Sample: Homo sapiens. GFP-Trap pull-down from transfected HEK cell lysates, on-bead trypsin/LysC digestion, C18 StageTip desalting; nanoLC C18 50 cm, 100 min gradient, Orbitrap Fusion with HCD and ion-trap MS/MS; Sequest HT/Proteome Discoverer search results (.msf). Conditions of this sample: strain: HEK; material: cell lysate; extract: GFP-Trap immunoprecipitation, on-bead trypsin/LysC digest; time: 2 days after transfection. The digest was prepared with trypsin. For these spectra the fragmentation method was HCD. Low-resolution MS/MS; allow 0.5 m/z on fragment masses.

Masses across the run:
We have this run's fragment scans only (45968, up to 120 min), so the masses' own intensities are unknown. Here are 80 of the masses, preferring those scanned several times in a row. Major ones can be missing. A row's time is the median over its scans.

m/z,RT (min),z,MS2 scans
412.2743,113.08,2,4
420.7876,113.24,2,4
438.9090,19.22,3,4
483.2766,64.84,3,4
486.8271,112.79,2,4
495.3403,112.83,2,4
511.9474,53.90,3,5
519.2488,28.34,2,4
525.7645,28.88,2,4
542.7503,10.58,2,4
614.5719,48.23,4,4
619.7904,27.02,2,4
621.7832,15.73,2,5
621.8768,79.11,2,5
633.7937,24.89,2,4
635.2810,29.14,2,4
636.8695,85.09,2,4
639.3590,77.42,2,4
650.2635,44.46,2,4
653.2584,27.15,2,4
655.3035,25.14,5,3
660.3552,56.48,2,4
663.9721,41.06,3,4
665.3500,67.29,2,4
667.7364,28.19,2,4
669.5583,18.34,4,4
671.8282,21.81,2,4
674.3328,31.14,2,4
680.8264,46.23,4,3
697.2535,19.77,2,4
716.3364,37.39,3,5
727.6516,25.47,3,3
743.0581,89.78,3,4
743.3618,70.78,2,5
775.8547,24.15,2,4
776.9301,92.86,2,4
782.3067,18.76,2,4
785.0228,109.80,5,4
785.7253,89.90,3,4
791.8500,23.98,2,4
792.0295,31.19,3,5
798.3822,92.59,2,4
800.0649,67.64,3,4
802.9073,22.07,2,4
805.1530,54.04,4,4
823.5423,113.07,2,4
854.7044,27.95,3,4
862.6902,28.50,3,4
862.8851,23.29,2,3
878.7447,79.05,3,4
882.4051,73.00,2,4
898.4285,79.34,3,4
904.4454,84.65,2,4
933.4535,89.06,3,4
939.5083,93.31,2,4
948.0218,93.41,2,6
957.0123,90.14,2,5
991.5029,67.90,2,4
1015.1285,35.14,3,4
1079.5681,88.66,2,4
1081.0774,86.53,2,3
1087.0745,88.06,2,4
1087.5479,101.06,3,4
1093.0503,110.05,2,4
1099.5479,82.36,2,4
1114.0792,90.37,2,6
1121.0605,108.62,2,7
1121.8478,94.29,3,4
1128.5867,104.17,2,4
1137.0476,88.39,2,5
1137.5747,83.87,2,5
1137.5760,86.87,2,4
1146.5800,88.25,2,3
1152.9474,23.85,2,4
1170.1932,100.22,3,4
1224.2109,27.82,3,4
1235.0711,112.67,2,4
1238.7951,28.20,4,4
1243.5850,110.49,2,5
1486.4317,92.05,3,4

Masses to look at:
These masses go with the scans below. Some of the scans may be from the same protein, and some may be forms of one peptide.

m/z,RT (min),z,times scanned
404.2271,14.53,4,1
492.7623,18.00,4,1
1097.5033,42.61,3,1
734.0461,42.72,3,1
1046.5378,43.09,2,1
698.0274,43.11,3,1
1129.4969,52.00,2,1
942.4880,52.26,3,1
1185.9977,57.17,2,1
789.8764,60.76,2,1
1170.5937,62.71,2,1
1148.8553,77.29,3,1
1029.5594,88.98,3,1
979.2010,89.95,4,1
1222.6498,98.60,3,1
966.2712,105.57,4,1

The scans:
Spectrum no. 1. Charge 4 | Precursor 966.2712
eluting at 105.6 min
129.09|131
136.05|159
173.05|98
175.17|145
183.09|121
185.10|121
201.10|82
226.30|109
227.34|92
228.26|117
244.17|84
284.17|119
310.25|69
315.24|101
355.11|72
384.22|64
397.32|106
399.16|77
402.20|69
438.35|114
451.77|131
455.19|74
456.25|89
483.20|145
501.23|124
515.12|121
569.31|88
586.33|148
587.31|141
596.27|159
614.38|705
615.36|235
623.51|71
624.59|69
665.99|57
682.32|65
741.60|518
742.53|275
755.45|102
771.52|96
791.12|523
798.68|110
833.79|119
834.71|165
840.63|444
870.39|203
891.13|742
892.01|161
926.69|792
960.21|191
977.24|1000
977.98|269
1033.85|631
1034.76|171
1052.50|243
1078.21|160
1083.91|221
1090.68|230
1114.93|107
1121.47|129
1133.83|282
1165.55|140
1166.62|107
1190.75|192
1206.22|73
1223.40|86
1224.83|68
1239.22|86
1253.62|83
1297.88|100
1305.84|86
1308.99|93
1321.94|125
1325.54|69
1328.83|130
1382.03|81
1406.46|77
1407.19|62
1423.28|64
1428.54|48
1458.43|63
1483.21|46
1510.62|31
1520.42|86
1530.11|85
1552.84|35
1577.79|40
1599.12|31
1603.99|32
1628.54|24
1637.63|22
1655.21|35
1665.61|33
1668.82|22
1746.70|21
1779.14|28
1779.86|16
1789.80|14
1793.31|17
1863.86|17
Leading candidate: VGSAADIPINISETDLSLLTATVVPPSGREEPCLLKR, probability 90%
From: Filamin-A (FLNA, P21333)
Annotation: 129.09 is a2+, 175.17 is y1+, 244.17 is b3+, 315.24 is b4+, 399.16 is y3-NH3+, 483.20 is b6-H2O+, 501.23 is b6+, 586.33 is a7+, 596.27 is b7-H2O+, 614.38 is b7+ or y5-H2O+, 741.60 is y13++, 791.12 is y14++, 840.63 is y15++, 891.13 is y16++, 926.69 is y17++, 977.24 is y18++, 1033.85 is y19++, 1121.47 is y31+++ or b12-NH3+, 1133.83 is y21++, 1406.46 is y26++, 1779.86 is b18-NH3+

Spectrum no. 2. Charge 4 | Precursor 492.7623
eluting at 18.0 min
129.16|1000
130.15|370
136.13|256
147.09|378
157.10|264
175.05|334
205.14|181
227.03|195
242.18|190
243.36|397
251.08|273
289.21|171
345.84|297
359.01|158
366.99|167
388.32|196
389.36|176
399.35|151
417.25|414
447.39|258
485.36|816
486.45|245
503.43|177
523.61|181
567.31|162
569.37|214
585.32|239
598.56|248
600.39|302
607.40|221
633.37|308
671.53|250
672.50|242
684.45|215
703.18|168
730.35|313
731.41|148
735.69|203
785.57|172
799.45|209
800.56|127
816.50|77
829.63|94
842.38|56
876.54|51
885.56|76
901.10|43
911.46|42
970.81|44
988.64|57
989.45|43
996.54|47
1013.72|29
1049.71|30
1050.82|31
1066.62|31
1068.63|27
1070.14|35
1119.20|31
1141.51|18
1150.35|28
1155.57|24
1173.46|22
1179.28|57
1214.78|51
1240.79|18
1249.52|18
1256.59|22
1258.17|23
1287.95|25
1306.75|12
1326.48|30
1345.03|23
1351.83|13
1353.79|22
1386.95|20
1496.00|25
Leading candidate: no reliable match

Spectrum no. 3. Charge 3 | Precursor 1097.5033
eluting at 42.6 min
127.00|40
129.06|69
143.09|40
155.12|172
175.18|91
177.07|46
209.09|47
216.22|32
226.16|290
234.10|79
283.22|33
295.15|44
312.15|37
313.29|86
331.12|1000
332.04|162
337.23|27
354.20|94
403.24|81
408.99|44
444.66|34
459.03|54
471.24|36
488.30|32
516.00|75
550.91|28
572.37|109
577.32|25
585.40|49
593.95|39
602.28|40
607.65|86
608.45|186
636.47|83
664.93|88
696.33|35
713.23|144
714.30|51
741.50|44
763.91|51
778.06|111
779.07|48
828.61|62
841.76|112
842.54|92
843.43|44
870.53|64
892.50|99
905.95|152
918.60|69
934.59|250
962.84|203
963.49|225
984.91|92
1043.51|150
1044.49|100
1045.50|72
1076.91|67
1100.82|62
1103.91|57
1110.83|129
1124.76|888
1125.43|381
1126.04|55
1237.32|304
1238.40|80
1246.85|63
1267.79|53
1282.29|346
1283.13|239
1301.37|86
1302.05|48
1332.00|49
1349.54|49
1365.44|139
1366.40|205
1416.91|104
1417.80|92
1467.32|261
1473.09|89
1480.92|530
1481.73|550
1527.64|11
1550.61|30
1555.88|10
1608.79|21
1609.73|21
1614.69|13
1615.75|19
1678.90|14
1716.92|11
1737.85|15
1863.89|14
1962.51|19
Leading candidate: RMDEQRVDLAGGPEQGAGGPPEPQQQCQPGAS, probability 90%
From: G-protein-signaling modulator 1 (GPSM1, Q86YR5)
Annotation: 129.06 is a1+, 177.07 is y2+, 216.22 is y3-H2O+, 234.10 is y3+, 313.29 is y4-H2O+, 331.12 is y4+, 403.24 is b3+, 408.99 is b6++, 459.03 is y5+, 516.00 is b8++, 572.37 is b9++, 607.65 is b10++, 636.47 is b11++, 664.93 is b12++, 713.23 is b13++, 778.06 is b14++, 841.76 is b15++, 870.53 is b16++, 905.95 is b17++, 934.59 is b18++, 962.84 is b19++, 1043.51 is y10+, 1044.49 is y10+ M+1, 1124.76 is b22++, 1125.43 is b9-H2O+, 1237.32 is b24++, 1301.37 is b25++, 1349.54 is y13-NH3+, 1365.44 is b26++, 1366.40 is y13+, 1416.91 is b27++, 1480.92 is b28++, 1608.79 is y17+, 1609.73 is y17+ M+1

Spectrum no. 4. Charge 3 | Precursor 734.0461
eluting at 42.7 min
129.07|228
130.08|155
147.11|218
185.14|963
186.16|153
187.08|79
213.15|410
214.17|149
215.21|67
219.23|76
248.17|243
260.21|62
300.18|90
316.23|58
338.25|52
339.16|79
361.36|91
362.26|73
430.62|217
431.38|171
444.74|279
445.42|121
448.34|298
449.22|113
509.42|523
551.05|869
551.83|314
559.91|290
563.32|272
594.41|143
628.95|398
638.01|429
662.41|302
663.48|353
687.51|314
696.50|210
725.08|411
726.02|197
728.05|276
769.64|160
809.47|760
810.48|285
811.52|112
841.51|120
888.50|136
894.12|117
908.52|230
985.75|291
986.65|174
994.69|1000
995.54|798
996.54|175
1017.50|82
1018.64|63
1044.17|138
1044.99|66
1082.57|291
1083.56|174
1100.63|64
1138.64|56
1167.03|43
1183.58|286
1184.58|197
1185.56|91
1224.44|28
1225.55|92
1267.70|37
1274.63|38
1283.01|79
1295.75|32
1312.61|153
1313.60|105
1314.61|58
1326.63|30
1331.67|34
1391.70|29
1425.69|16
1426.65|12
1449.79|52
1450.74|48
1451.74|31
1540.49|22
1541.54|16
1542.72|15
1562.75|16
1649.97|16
Leading candidate: LVSNHSLHETSSVFVDSLTK, probability 99%
From: Filamin-A (FLNA, P21333)
Annotation: 129.07 is y1-H2O+, 147.11 is y1+, 185.14 is a2+, 213.15 is b2+, 248.17 is y2+, 300.18 is b3+, 361.36 is y3+, 444.74 is b8++, 448.34 is y4+, 449.22 is y4+ M+1, 509.42 is b9++, 551.05 is y15+++ or b10-H2O++, 559.91 is b10++, 563.32 is y5+, 594.41 is b11-H2O++, 638.01 is b12-H2O++, 662.41 is y6+, 663.48 is y18+++, 687.51 is b13-H2O++, 696.50 is b13++, 725.08 is y13++, 728.05 is precursor-H2O+++, 809.47 is y7+, 810.48 is y7+ M+1, 888.50 is b8+, 894.12 is y16++, 908.52 is y8+, 994.69 is y18++, 995.54 is y9+, 996.54 is y9+ M+1, 1017.50 is b9+, 1044.17 is y19++, 1082.57 is y10+, 1083.56 is y10+ M+1, 1100.63 is b10-H2O+, 1183.58 is y11+, 1184.58 is y11+ M+1, 1274.63 is b12-H2O+, 1312.61 is y12+, 1313.60 is y12+ M+1, 1391.70 is b13+, 1449.79 is y13+, 1450.74 is y13+ M+1, 1562.75 is y14+, 1649.97 is y15+

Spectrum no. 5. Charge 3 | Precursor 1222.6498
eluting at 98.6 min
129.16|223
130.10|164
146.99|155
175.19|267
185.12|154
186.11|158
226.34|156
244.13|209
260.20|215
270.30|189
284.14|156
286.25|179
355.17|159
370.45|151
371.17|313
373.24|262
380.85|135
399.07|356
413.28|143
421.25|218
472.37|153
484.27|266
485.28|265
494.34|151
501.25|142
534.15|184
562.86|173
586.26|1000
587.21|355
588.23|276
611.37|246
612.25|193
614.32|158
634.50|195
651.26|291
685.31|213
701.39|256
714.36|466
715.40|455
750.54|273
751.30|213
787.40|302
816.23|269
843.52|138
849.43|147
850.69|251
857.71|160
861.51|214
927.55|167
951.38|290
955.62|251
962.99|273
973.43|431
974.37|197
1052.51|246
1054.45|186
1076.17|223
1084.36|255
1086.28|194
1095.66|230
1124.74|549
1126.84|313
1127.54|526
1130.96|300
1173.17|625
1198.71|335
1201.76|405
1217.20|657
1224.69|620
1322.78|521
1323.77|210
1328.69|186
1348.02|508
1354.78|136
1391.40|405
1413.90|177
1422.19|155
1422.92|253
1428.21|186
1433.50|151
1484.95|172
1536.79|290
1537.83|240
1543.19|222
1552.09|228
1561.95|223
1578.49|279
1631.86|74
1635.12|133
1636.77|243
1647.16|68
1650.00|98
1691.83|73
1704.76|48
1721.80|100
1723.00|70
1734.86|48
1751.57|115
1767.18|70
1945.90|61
Leading candidate: EVGLLKDMSPLSETEMALGKDVTPPPETEVVLIK, probability 90%
From: Microtubule-associated protein 4 (MAP4, P27816)
Annotation: 146.99 is y1+, 260.20 is y2+, 286.25 is b3+ or y5++, 355.17 is y3-H2O+, 373.24 is y3+, 399.07 is b4+, 472.37 is y4+, 484.27 is a5+, 494.34 is b5-H2O+, 562.86 is y10++, 611.37 is y11++, 861.51 is y16++, 927.55 is y26+++, 973.43 is b9+, 974.37 is b9+ M+1, 1052.51 is b10-H2O+ or y29+++, 1124.74 is y10+, 1127.54 is y31+++, 1198.71 is y22++, 1322.78 is y12+, 1323.77 is y12+ M+1, 1433.50 is b27++, 1536.79 is y14+, 1537.83 is y14+ M+1, 1647.16 is b31++, 1704.76 is y16-NH3+, 1721.80 is y16+, 1751.57 is b33-H2O++

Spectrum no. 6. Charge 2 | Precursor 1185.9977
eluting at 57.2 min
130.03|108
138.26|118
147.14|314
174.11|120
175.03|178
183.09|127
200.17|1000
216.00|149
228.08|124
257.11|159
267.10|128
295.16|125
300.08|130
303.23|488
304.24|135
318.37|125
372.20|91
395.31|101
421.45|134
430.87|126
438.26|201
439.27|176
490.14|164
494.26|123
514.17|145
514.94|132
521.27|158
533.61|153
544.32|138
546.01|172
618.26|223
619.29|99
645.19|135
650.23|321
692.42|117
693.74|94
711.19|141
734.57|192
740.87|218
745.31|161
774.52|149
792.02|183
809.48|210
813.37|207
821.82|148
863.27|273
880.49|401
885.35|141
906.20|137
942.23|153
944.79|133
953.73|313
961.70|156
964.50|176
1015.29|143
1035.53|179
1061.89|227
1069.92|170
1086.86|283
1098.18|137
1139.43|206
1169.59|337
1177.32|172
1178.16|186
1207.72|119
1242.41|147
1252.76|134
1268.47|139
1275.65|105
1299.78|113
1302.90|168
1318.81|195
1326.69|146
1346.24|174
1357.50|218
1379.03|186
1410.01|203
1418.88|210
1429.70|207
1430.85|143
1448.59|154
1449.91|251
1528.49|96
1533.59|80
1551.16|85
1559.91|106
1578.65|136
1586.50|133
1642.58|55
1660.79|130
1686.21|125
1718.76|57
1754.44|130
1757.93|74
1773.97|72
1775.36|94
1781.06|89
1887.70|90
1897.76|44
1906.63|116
Leading candidate: AQCYMDTEQYEEAVRDYEK, probability 90%
From: DnaJ homolog subfamily C member 7 (DNAJC7, Q99615)
Annotation: 147.14 is y1+, 183.09 is b2-NH3+, 200.17 is b2+, 303.23 is b3+, 438.26 is a4+, 439.27 is y3+, 692.42 is y5-H2O+, 809.48 is y6+, 813.37 is b7+, 880.49 is y7+, 953.73 is y15++, 1177.32 is precursor-H2O++, 1429.70 is y11+, 1430.85 is y11+ M+1, 1642.58 is y13-NH3+, 1757.93 is y14-NH3+

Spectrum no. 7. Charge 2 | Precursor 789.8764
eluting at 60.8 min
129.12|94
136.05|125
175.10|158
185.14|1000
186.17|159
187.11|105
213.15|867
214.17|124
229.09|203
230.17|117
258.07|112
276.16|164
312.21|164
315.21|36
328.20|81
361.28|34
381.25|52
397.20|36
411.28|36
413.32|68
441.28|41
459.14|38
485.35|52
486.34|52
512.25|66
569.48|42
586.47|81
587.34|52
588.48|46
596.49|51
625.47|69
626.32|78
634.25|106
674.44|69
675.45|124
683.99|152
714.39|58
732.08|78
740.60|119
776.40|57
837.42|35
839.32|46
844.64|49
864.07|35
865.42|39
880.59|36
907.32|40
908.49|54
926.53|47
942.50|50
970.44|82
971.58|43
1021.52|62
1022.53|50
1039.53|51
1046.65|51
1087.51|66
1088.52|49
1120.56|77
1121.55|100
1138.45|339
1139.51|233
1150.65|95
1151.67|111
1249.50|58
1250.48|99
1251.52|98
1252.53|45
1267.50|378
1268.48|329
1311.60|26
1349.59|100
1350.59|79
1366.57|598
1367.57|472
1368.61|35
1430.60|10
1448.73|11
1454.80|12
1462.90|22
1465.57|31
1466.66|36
Leading candidate: LVVECVM[+15.9949]NNVTCT[-18.0106]R, probability 20%; alternatively LVVECVM[+15.9949]NNVT[-18.0106]CTR, probability 20%
From: Fatty acid-binding protein 5 (FABP5, Q01469), if the peptide is right
Annotation (best match): 175.10 is y1+, 185.14 is a2+, 213.15 is b2+, 258.07 is y2+, 312.21 is b3+, 361.28 is y3+, 413.32 is a4+, 441.28 is b4+, 634.25 is y11++, 675.45 is y6+, 683.99 is y12++, 1120.56 is y10-H2O+, 1138.45 is y10+, 1139.51 is y10+ M+1, 1249.50 is y11-H2O+, 1250.48 is y11-NH3+, 1251.52 is y11-NH3+ M+1, 1267.50 is y11+, 1268.48 is y11+ M+1, 1349.59 is y12-NH3+, 1350.59 is y12-NH3+ M+1, 1366.57 is y12+, 1367.57 is y12+ M+1, 1448.73 is y13-NH3+, 1465.57 is y13+

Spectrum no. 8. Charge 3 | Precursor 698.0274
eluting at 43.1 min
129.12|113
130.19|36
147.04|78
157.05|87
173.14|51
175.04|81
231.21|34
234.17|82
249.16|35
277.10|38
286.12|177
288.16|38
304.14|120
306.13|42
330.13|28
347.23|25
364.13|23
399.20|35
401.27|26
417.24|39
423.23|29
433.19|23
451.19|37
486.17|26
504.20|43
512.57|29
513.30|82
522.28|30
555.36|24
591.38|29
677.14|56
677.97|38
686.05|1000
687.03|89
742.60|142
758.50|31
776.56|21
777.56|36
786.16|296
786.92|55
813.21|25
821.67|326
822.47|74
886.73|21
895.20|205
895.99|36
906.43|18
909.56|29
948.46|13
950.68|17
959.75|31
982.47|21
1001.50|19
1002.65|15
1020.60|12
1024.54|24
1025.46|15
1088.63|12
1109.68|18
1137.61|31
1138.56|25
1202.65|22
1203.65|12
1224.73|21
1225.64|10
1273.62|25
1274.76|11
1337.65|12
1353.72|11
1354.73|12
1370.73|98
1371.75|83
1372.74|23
Leading candidate: SSEFASIPANSSRPLSNISK, probability 99%
From: G2 and S phase-expressed protein 1 (GTSE1, Q9NYZ3)
Annotation: 129.12 is y1-H2O+, 157.05 is b2-H2O+, 175.04 is b2+, 231.21 is y4++, 234.17 is y2+, 286.12 is b3-H2O+, 304.14 is b3+, 347.23 is y3+, 423.23 is a4+, 433.19 is b4-H2O+, 451.19 is b4+, 504.20 is b5-H2O+, 522.28 is b5+, 686.05 is y13++, 742.60 is y14++, 758.50 is y7+, 786.16 is y15++, 821.67 is y16++, 895.20 is y17++, 1088.63 is y10+, 1202.65 is y11+, 1203.65 is y11+ M+1, 1273.62 is y12+, 1274.76 is y12+ M+1, 1370.73 is y13+, 1371.75 is y13+ M+1

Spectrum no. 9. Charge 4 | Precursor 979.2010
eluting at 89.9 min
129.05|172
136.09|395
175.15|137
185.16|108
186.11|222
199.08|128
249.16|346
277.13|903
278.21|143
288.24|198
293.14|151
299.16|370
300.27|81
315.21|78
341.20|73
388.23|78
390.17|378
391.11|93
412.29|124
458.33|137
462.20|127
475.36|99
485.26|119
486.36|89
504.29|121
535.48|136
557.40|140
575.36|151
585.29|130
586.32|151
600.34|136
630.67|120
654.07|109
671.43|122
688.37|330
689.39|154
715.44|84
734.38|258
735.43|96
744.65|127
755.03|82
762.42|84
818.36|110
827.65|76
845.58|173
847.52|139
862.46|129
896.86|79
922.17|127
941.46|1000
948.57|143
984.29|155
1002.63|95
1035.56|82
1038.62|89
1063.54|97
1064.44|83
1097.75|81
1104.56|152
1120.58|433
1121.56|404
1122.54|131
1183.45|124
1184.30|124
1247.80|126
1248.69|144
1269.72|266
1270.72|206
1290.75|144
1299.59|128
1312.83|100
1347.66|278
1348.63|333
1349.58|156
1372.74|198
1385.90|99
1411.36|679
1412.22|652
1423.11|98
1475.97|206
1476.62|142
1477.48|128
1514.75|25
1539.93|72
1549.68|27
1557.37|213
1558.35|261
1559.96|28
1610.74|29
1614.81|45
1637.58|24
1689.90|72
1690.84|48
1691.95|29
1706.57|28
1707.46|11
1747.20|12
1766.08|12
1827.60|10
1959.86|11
Leading candidate: FEIINAIYEPTEEECEWKPDEEDEISEELKEK, probability 90%
From: Nucleosome assembly protein 1-like 1 (NAP1L1, P55209)
Annotation: 129.05 is y1-H2O+, 136.09 is immonium Y, 249.16 is a2+, 277.13 is b2+, 388.23 is y6++, 390.17 is b3+, 391.11 is b3+ M+1, 475.36 is a4+, 485.26 is b4-H2O+, 600.34 is b5-NH3+, 671.43 is b6-NH3+, 688.37 is b6+, 689.39 is b6+ M+1, 862.46 is y7+, 941.46 is y23+++, 984.29 is y24+++, 1002.63 is y16++, 1038.62 is y25+++, 1104.56 is y9+, 1183.45 is y19++, 1247.80 is y20++, 1348.63 is y11+, 1349.58 is y11+ M+1, 1411.36 is y23++, 1475.97 is y24++, 1549.68 is b13+, 1557.37 is y25++, 1689.90 is y14+, 1690.84 is y14+ M+1, 1706.57 is y28++

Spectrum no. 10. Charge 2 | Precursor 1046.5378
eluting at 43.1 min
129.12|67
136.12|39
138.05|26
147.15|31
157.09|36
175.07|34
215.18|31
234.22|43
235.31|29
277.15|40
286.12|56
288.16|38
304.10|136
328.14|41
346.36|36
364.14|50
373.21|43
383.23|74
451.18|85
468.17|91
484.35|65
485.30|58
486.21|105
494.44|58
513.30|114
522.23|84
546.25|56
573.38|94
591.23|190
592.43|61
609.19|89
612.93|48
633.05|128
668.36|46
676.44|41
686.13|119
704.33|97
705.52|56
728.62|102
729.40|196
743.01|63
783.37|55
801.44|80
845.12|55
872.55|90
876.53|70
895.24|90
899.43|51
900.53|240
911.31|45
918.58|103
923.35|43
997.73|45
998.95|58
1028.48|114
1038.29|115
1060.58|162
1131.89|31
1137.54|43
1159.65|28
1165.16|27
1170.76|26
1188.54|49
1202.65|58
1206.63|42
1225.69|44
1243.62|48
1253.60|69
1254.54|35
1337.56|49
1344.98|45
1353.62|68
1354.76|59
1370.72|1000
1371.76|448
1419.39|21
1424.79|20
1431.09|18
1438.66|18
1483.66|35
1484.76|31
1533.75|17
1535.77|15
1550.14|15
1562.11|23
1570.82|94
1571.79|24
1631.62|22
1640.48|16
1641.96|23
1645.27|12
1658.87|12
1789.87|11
Same neutral mass as scan 8, at another charge and at about the same time. Shared peaks include scan 8's b3+, b4+, b5+, y2+, y11+, y13+, y13++ and y17++.
Leading candidate: SSEFASIPANSSRPLSNISK, probability 99%
From: G2 and S phase-expressed protein 1 (GTSE1, Q9NYZ3)
Annotation: 129.12 is y1-H2O+, 157.09 is b2-H2O+, 175.07 is b2+, 234.22 is y2+, 286.12 is b3-H2O+, 304.10 is b3+, 451.18 is b4+, 522.23 is b5+, 591.23 is b6-H2O+, 592.43 is b6-H2O+ M+1, 609.19 is b6+, 686.13 is y13++, 704.33 is b7-H2O+, 705.52 is b7-H2O+ M+1, 801.44 is b8-H2O+, 872.55 is b9-H2O+, 895.24 is y17++, 1038.29 is precursor-NH3++, 1202.65 is y11+, 1353.62 is y13-NH3+, 1354.76 is y13-NH3+ M+1, 1370.72 is y13+, 1371.76 is y13+ M+1, 1570.82 is y15+, 1571.79 is y15+ M+1, 1641.96 is y16+

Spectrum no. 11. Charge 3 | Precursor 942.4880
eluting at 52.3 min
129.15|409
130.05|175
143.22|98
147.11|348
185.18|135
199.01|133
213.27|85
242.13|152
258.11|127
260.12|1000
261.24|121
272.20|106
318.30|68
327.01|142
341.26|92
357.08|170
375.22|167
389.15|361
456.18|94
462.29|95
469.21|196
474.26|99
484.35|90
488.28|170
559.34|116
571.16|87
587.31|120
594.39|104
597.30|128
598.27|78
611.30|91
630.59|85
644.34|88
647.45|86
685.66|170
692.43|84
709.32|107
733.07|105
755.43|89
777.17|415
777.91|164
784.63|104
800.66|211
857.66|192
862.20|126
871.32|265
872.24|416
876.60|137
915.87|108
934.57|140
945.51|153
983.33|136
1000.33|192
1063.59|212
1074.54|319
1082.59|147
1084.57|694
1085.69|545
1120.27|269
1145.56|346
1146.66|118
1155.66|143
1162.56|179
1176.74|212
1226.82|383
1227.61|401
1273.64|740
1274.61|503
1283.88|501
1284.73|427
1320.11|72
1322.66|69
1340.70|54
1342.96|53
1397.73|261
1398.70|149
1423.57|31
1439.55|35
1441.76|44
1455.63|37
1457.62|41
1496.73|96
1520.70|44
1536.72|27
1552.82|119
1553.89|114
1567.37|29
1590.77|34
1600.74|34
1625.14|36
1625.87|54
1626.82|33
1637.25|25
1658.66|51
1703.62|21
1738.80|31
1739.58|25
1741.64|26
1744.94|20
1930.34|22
Leading candidate: STATEVAREEAKPGGDAAPSEALLVDIK, probability 99%
From: G2 and S phase-expressed protein 1 (GTSE1, Q9NYZ3)
Annotation: 129.15 is y1-H2O+, 147.11 is y1+, 242.13 is b3-H2O+ or y2-H2O+, 260.12 is b3+ or y2+, 375.22 is y3+, 474.26 is y4+, 587.31 is y5+, 685.66 is b21+++ or b13++, 777.17 is y16++, 800.66 is b16++, 871.32 is b18++, 876.60 is y18++, 945.51 is b9+, 1063.59 is b22++, 1074.54 is b10+, 1084.57 is y10+, 1085.69 is y10+ M+1, 1120.27 is b23++, 1145.56 is b11+, 1146.66 is b11+ M+1, 1155.66 is y11+, 1176.74 is b24++, 1226.82 is y12+, 1273.64 is b12+, 1274.61 is b12+ M+1, 1283.88 is y25++ or b26++, 1455.63 is y15+, 1552.82 is y16+, 1553.89 is y16+ M+1

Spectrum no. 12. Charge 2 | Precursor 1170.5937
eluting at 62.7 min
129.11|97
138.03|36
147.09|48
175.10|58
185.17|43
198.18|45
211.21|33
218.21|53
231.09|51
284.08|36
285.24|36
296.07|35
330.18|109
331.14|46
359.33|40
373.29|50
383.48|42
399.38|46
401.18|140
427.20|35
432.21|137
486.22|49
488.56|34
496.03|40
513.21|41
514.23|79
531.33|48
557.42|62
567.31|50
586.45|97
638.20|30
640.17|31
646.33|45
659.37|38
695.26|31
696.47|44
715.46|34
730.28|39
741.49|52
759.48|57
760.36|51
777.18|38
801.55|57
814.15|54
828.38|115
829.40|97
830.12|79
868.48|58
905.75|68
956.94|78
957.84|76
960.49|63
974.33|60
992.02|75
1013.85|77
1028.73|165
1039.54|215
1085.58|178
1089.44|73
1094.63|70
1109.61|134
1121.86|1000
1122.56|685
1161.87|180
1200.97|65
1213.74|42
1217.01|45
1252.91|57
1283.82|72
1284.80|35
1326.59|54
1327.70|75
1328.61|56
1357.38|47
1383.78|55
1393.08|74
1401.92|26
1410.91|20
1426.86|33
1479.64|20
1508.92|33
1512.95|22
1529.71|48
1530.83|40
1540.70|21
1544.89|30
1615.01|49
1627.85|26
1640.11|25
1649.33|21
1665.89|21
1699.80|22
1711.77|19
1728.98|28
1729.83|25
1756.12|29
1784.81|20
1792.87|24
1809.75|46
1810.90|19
Leading candidate: TEVALAKDMES[+79.9663]PTKLDVTLAK, probability 90%
From: Microtubule-associated protein 4 (MAP4, P27816)
Annotation: 129.11 is y1-H2O+, 147.09 is y1+, 218.21 is y2+, 231.09 is b2+, 330.18 is b3+, 331.14 is y3+, 401.18 is b4+, 432.21 is y4+, 486.22 is a5+, 513.21 is y5-H2O+, 531.33 is y5+, 567.31 is b6-H2O+, 646.33 is y6+, 695.26 is b7-H2O+, 696.47 is b7-NH3+, 741.49 is y7-H2O+, 759.48 is y7+, 828.38 is b8+, 1085.58 is y10+, 1121.86 is precursor-H3PO4++, 1161.87 is precursor-H2O++, 1529.71 is y14-H3PO4+, 1530.83 is y14-H3PO4+ M+1, 1627.85 is y14+, 1711.77 is b16-H3PO4+, 1728.98 is y16-H3PO4+, 1729.83 is y16-H3PO4+ M+1, 1809.75 is b16+, 1810.90 is b17-H3PO4+

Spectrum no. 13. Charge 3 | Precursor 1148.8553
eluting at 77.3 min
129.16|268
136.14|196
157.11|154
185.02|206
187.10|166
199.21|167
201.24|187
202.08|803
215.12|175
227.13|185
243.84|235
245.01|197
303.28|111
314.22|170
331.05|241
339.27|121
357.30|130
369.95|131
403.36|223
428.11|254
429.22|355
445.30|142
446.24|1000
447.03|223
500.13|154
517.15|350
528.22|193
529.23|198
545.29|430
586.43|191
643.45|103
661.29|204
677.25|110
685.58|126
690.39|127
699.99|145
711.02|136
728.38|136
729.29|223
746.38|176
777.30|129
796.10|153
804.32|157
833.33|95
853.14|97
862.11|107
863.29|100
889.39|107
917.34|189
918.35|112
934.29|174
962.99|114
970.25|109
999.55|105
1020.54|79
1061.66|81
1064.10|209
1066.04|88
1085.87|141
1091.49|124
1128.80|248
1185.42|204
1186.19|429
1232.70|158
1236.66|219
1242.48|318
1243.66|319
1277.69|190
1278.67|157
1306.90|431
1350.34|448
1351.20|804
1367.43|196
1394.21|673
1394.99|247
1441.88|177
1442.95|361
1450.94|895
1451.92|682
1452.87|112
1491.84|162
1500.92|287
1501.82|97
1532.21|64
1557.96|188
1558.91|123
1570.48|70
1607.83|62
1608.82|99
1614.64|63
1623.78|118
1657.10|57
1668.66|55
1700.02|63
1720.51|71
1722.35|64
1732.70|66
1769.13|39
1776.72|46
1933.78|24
Leading candidate: SNEDVNSSELDEEYLIELEKNMSDEEKQK, probability 99%
From: Tetratricopeptide repeat protein 1 (TTC1, Q99614)
Annotation: 129.16 is y1-H2O+, 136.14 is immonium Y, 185.02 is b2-NH3+, 202.08 is b2+, 303.28 is a3+, 314.22 is b3-NH3+, 331.05 is b3+ or y5++, 403.36 is y3+, 428.11 is b4-H2O+, 429.22 is b4-NH3+, 446.24 is b4+, 528.22 is b5-NH3+, 545.29 is b5+, 643.45 is y5-H2O+, 661.29 is y5+, 728.38 is b7-H2O+, 729.29 is b7-NH3+, 746.38 is b7+, 833.33 is b8+, 1091.49 is y9-NH3+, 1236.66 is y10+, 1242.48 is y20++, 1306.90 is y21++, 1350.34 is y22++, 1441.88 is y24-H2O++, 1450.94 is y24++, 1557.96 is y26++, 1607.83 is y13+

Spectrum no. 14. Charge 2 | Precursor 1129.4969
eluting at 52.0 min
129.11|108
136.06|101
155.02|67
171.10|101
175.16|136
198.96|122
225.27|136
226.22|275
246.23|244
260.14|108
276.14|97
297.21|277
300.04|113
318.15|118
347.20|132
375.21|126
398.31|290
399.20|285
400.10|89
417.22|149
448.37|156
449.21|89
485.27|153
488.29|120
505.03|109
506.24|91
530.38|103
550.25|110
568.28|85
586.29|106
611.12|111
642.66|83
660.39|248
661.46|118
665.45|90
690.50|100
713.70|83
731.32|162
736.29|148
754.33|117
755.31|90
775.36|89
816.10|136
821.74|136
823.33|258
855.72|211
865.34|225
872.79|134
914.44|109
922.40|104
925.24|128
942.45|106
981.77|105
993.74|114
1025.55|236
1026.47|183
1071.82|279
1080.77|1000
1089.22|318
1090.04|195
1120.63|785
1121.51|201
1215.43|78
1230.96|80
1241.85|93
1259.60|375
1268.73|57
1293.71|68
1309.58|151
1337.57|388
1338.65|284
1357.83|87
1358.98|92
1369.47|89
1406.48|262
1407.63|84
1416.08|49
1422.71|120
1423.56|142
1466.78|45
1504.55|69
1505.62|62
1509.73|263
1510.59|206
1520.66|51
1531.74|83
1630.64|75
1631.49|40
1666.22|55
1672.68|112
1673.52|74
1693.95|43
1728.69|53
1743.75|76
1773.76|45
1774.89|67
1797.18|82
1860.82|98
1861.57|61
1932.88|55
Leading candidate: TPQASTYSYETSDLCYTAEK, probability 90%
From: Microtubule-associated protein 1B (MAP1B, P46821)
Annotation: 129.11 is y1-H2O+, 136.06 is immonium Y, 171.10 is a2+, 198.96 is b2+, 276.14 is y2+, 347.20 is y3+, 398.31 is b4+, 448.37 is y4+, 485.27 is b5+, 568.28 is b6-H2O+, 586.29 is b6+, 731.32 is b7-H2O+, 942.45 is y8+, 1120.63 is precursor-H2O++, 1259.60 is y11+, 1422.71 is y12+, 1509.73 is y13+, 1510.59 is y13+ M+1, 1630.64 is b15-NH3+, 1631.49 is b15-NH3+ M+1, 1672.68 is y14+, 1673.52 is y14+ M+1, 1773.76 is y15+, 1860.82 is y16+

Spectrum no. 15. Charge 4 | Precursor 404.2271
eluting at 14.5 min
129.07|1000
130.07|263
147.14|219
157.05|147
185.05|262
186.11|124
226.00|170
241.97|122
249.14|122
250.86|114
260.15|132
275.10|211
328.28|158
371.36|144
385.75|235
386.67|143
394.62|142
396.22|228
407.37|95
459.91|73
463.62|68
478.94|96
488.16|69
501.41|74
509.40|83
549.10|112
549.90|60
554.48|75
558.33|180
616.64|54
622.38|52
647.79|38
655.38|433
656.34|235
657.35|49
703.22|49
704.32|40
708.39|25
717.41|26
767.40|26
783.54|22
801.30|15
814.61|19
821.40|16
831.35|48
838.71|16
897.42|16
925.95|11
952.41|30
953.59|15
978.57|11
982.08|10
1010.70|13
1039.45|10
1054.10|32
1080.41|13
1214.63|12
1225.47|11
Leading candidate: KHHNAENKPGLQIK, probability 99%
From: Exonuclease 1 (EXO1, Q9UQ84)
Annotation: 129.07 is y1-H2O+, 147.14 is y1+, 249.14 is b2-NH3+, 260.15 is y2+, 328.28 is y6++, 407.37 is b7-H2O++, 501.41 is y4+, 549.10 is y10++ or b10-NH3++, 558.33 is y5+, 655.38 is y6+, 656.34 is y6+ M+1, 717.41 is b6+, 783.54 is y7+, 831.35 is b7+

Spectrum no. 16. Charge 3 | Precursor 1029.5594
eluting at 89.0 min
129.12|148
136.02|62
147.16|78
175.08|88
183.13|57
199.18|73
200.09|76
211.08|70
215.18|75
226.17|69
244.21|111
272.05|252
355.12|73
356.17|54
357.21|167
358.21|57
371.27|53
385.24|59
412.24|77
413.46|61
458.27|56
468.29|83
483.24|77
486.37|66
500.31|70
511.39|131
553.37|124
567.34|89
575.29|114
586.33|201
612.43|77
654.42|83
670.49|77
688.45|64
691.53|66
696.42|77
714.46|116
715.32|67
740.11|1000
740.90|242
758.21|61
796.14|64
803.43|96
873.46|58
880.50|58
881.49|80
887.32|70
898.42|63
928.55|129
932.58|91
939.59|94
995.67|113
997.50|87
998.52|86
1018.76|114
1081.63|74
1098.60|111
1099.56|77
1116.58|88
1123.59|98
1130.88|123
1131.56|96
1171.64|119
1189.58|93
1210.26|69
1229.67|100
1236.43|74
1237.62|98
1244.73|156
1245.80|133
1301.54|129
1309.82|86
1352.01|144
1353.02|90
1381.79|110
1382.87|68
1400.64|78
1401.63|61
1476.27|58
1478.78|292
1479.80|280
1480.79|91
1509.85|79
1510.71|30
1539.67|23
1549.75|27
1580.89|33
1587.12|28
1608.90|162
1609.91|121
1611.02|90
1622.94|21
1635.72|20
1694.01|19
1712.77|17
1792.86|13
Leading candidate: DGVLTLANNVTPAKDVPPLSETEATPVPIK, probability 98%
From: Microtubule-associated protein 4 (MAP4, P27816)
Annotation: 129.12 is y1-H2O+, 147.16 is y1+, 244.21 is a3+, 272.05 is b3+, 357.21 is y3+, 358.21 is y3+ M+1, 385.24 is b4+, 458.27 is a5+, 468.29 is b5-H2O+, 486.37 is b5+, 553.37 is y5+, 586.33 is y11++, 654.42 is y6+, 670.49 is b7+, 740.11 is y14++, 880.50 is b9-H2O+, 881.49 is b9-NH3+, 898.42 is b9+, 997.50 is b10+, 1081.63 is b11-NH3+, 1098.60 is b11+, 1099.56 is b11+ M+1, 1171.64 is y11+, 1244.73 is y24++, 1301.54 is y25++, 1352.01 is y26++, 1381.79 is y13+, 1382.87 is y13+ M+1, 1478.78 is y14+, 1479.80 is y14+ M+1, 1509.85 is b15+, 1510.71 is b15+ M+1, 1608.90 is b16+, 1609.91 is b16+ M+1

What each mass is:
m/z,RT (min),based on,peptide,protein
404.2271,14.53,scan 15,KHHNAENKPGLQIK,EXO1
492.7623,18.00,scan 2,unknown,-
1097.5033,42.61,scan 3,RMDEQRVDLAGGPEQGAGGPPEPQQQCQPGAS,GPSM1
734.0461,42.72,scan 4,LVSNHSLHETSSVFVDSLTK,FLNA
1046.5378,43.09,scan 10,SSEFASIPANSSRPLSNISK,GTSE1
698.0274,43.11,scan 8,SSEFASIPANSSRPLSNISK,GTSE1
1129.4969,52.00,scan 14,TPQASTYSYETSDLCYTAEK,MAP1B
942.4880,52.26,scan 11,STATEVAREEAKPGGDAAPSEALLVDIK,GTSE1
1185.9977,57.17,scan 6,AQCYMDTEQYEEAVRDYEK,DNAJC7
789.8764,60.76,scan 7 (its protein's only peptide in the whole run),LVVECVM[+15.9949]NNVTCT[-18.0106]R (only a guess),"FABP5, if the peptide is right (rests on one peptide)"
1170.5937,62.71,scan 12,TEVALAKDMES[+79.9663]PTKLDVTLAK,MAP4
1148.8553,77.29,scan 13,SNEDVNSSELDEEYLIELEKNMSDEEKQK,TTC1
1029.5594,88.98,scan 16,DGVLTLANNVTPAKDVPPLSETEATPVPIK,MAP4
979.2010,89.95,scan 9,FEIINAIYEPTEEECEWKPDEEDEISEELKEK,NAP1L1
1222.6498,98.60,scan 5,EVGLLKDMSPLSETEMALGKDVTPPPETEVVLIK,MAP4
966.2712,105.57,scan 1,VGSAADIPINISETDLSLLTATVVPPSGREEPCLLKR,FLNA

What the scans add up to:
- Scans 1 and 4: 2 peptides of Filamin-A (FLNA, P21333). These scans cover residues 1965-2001 and 2521-2540 of its 2647 residues.
- Scans 5, 12 and 16: 3 peptides of Microtubule-associated protein 4 (MAP4, P27816). These scans cover residues 270-290, 499-532 and 561-590 of its 1152 residues.
- Scans 8, 10 and 11: 2 peptides of G2 and S phase-expressed protein 1 (GTSE1, Q9NYZ3). These scans cover residues 353-372 and 622-649 of its 739 residues.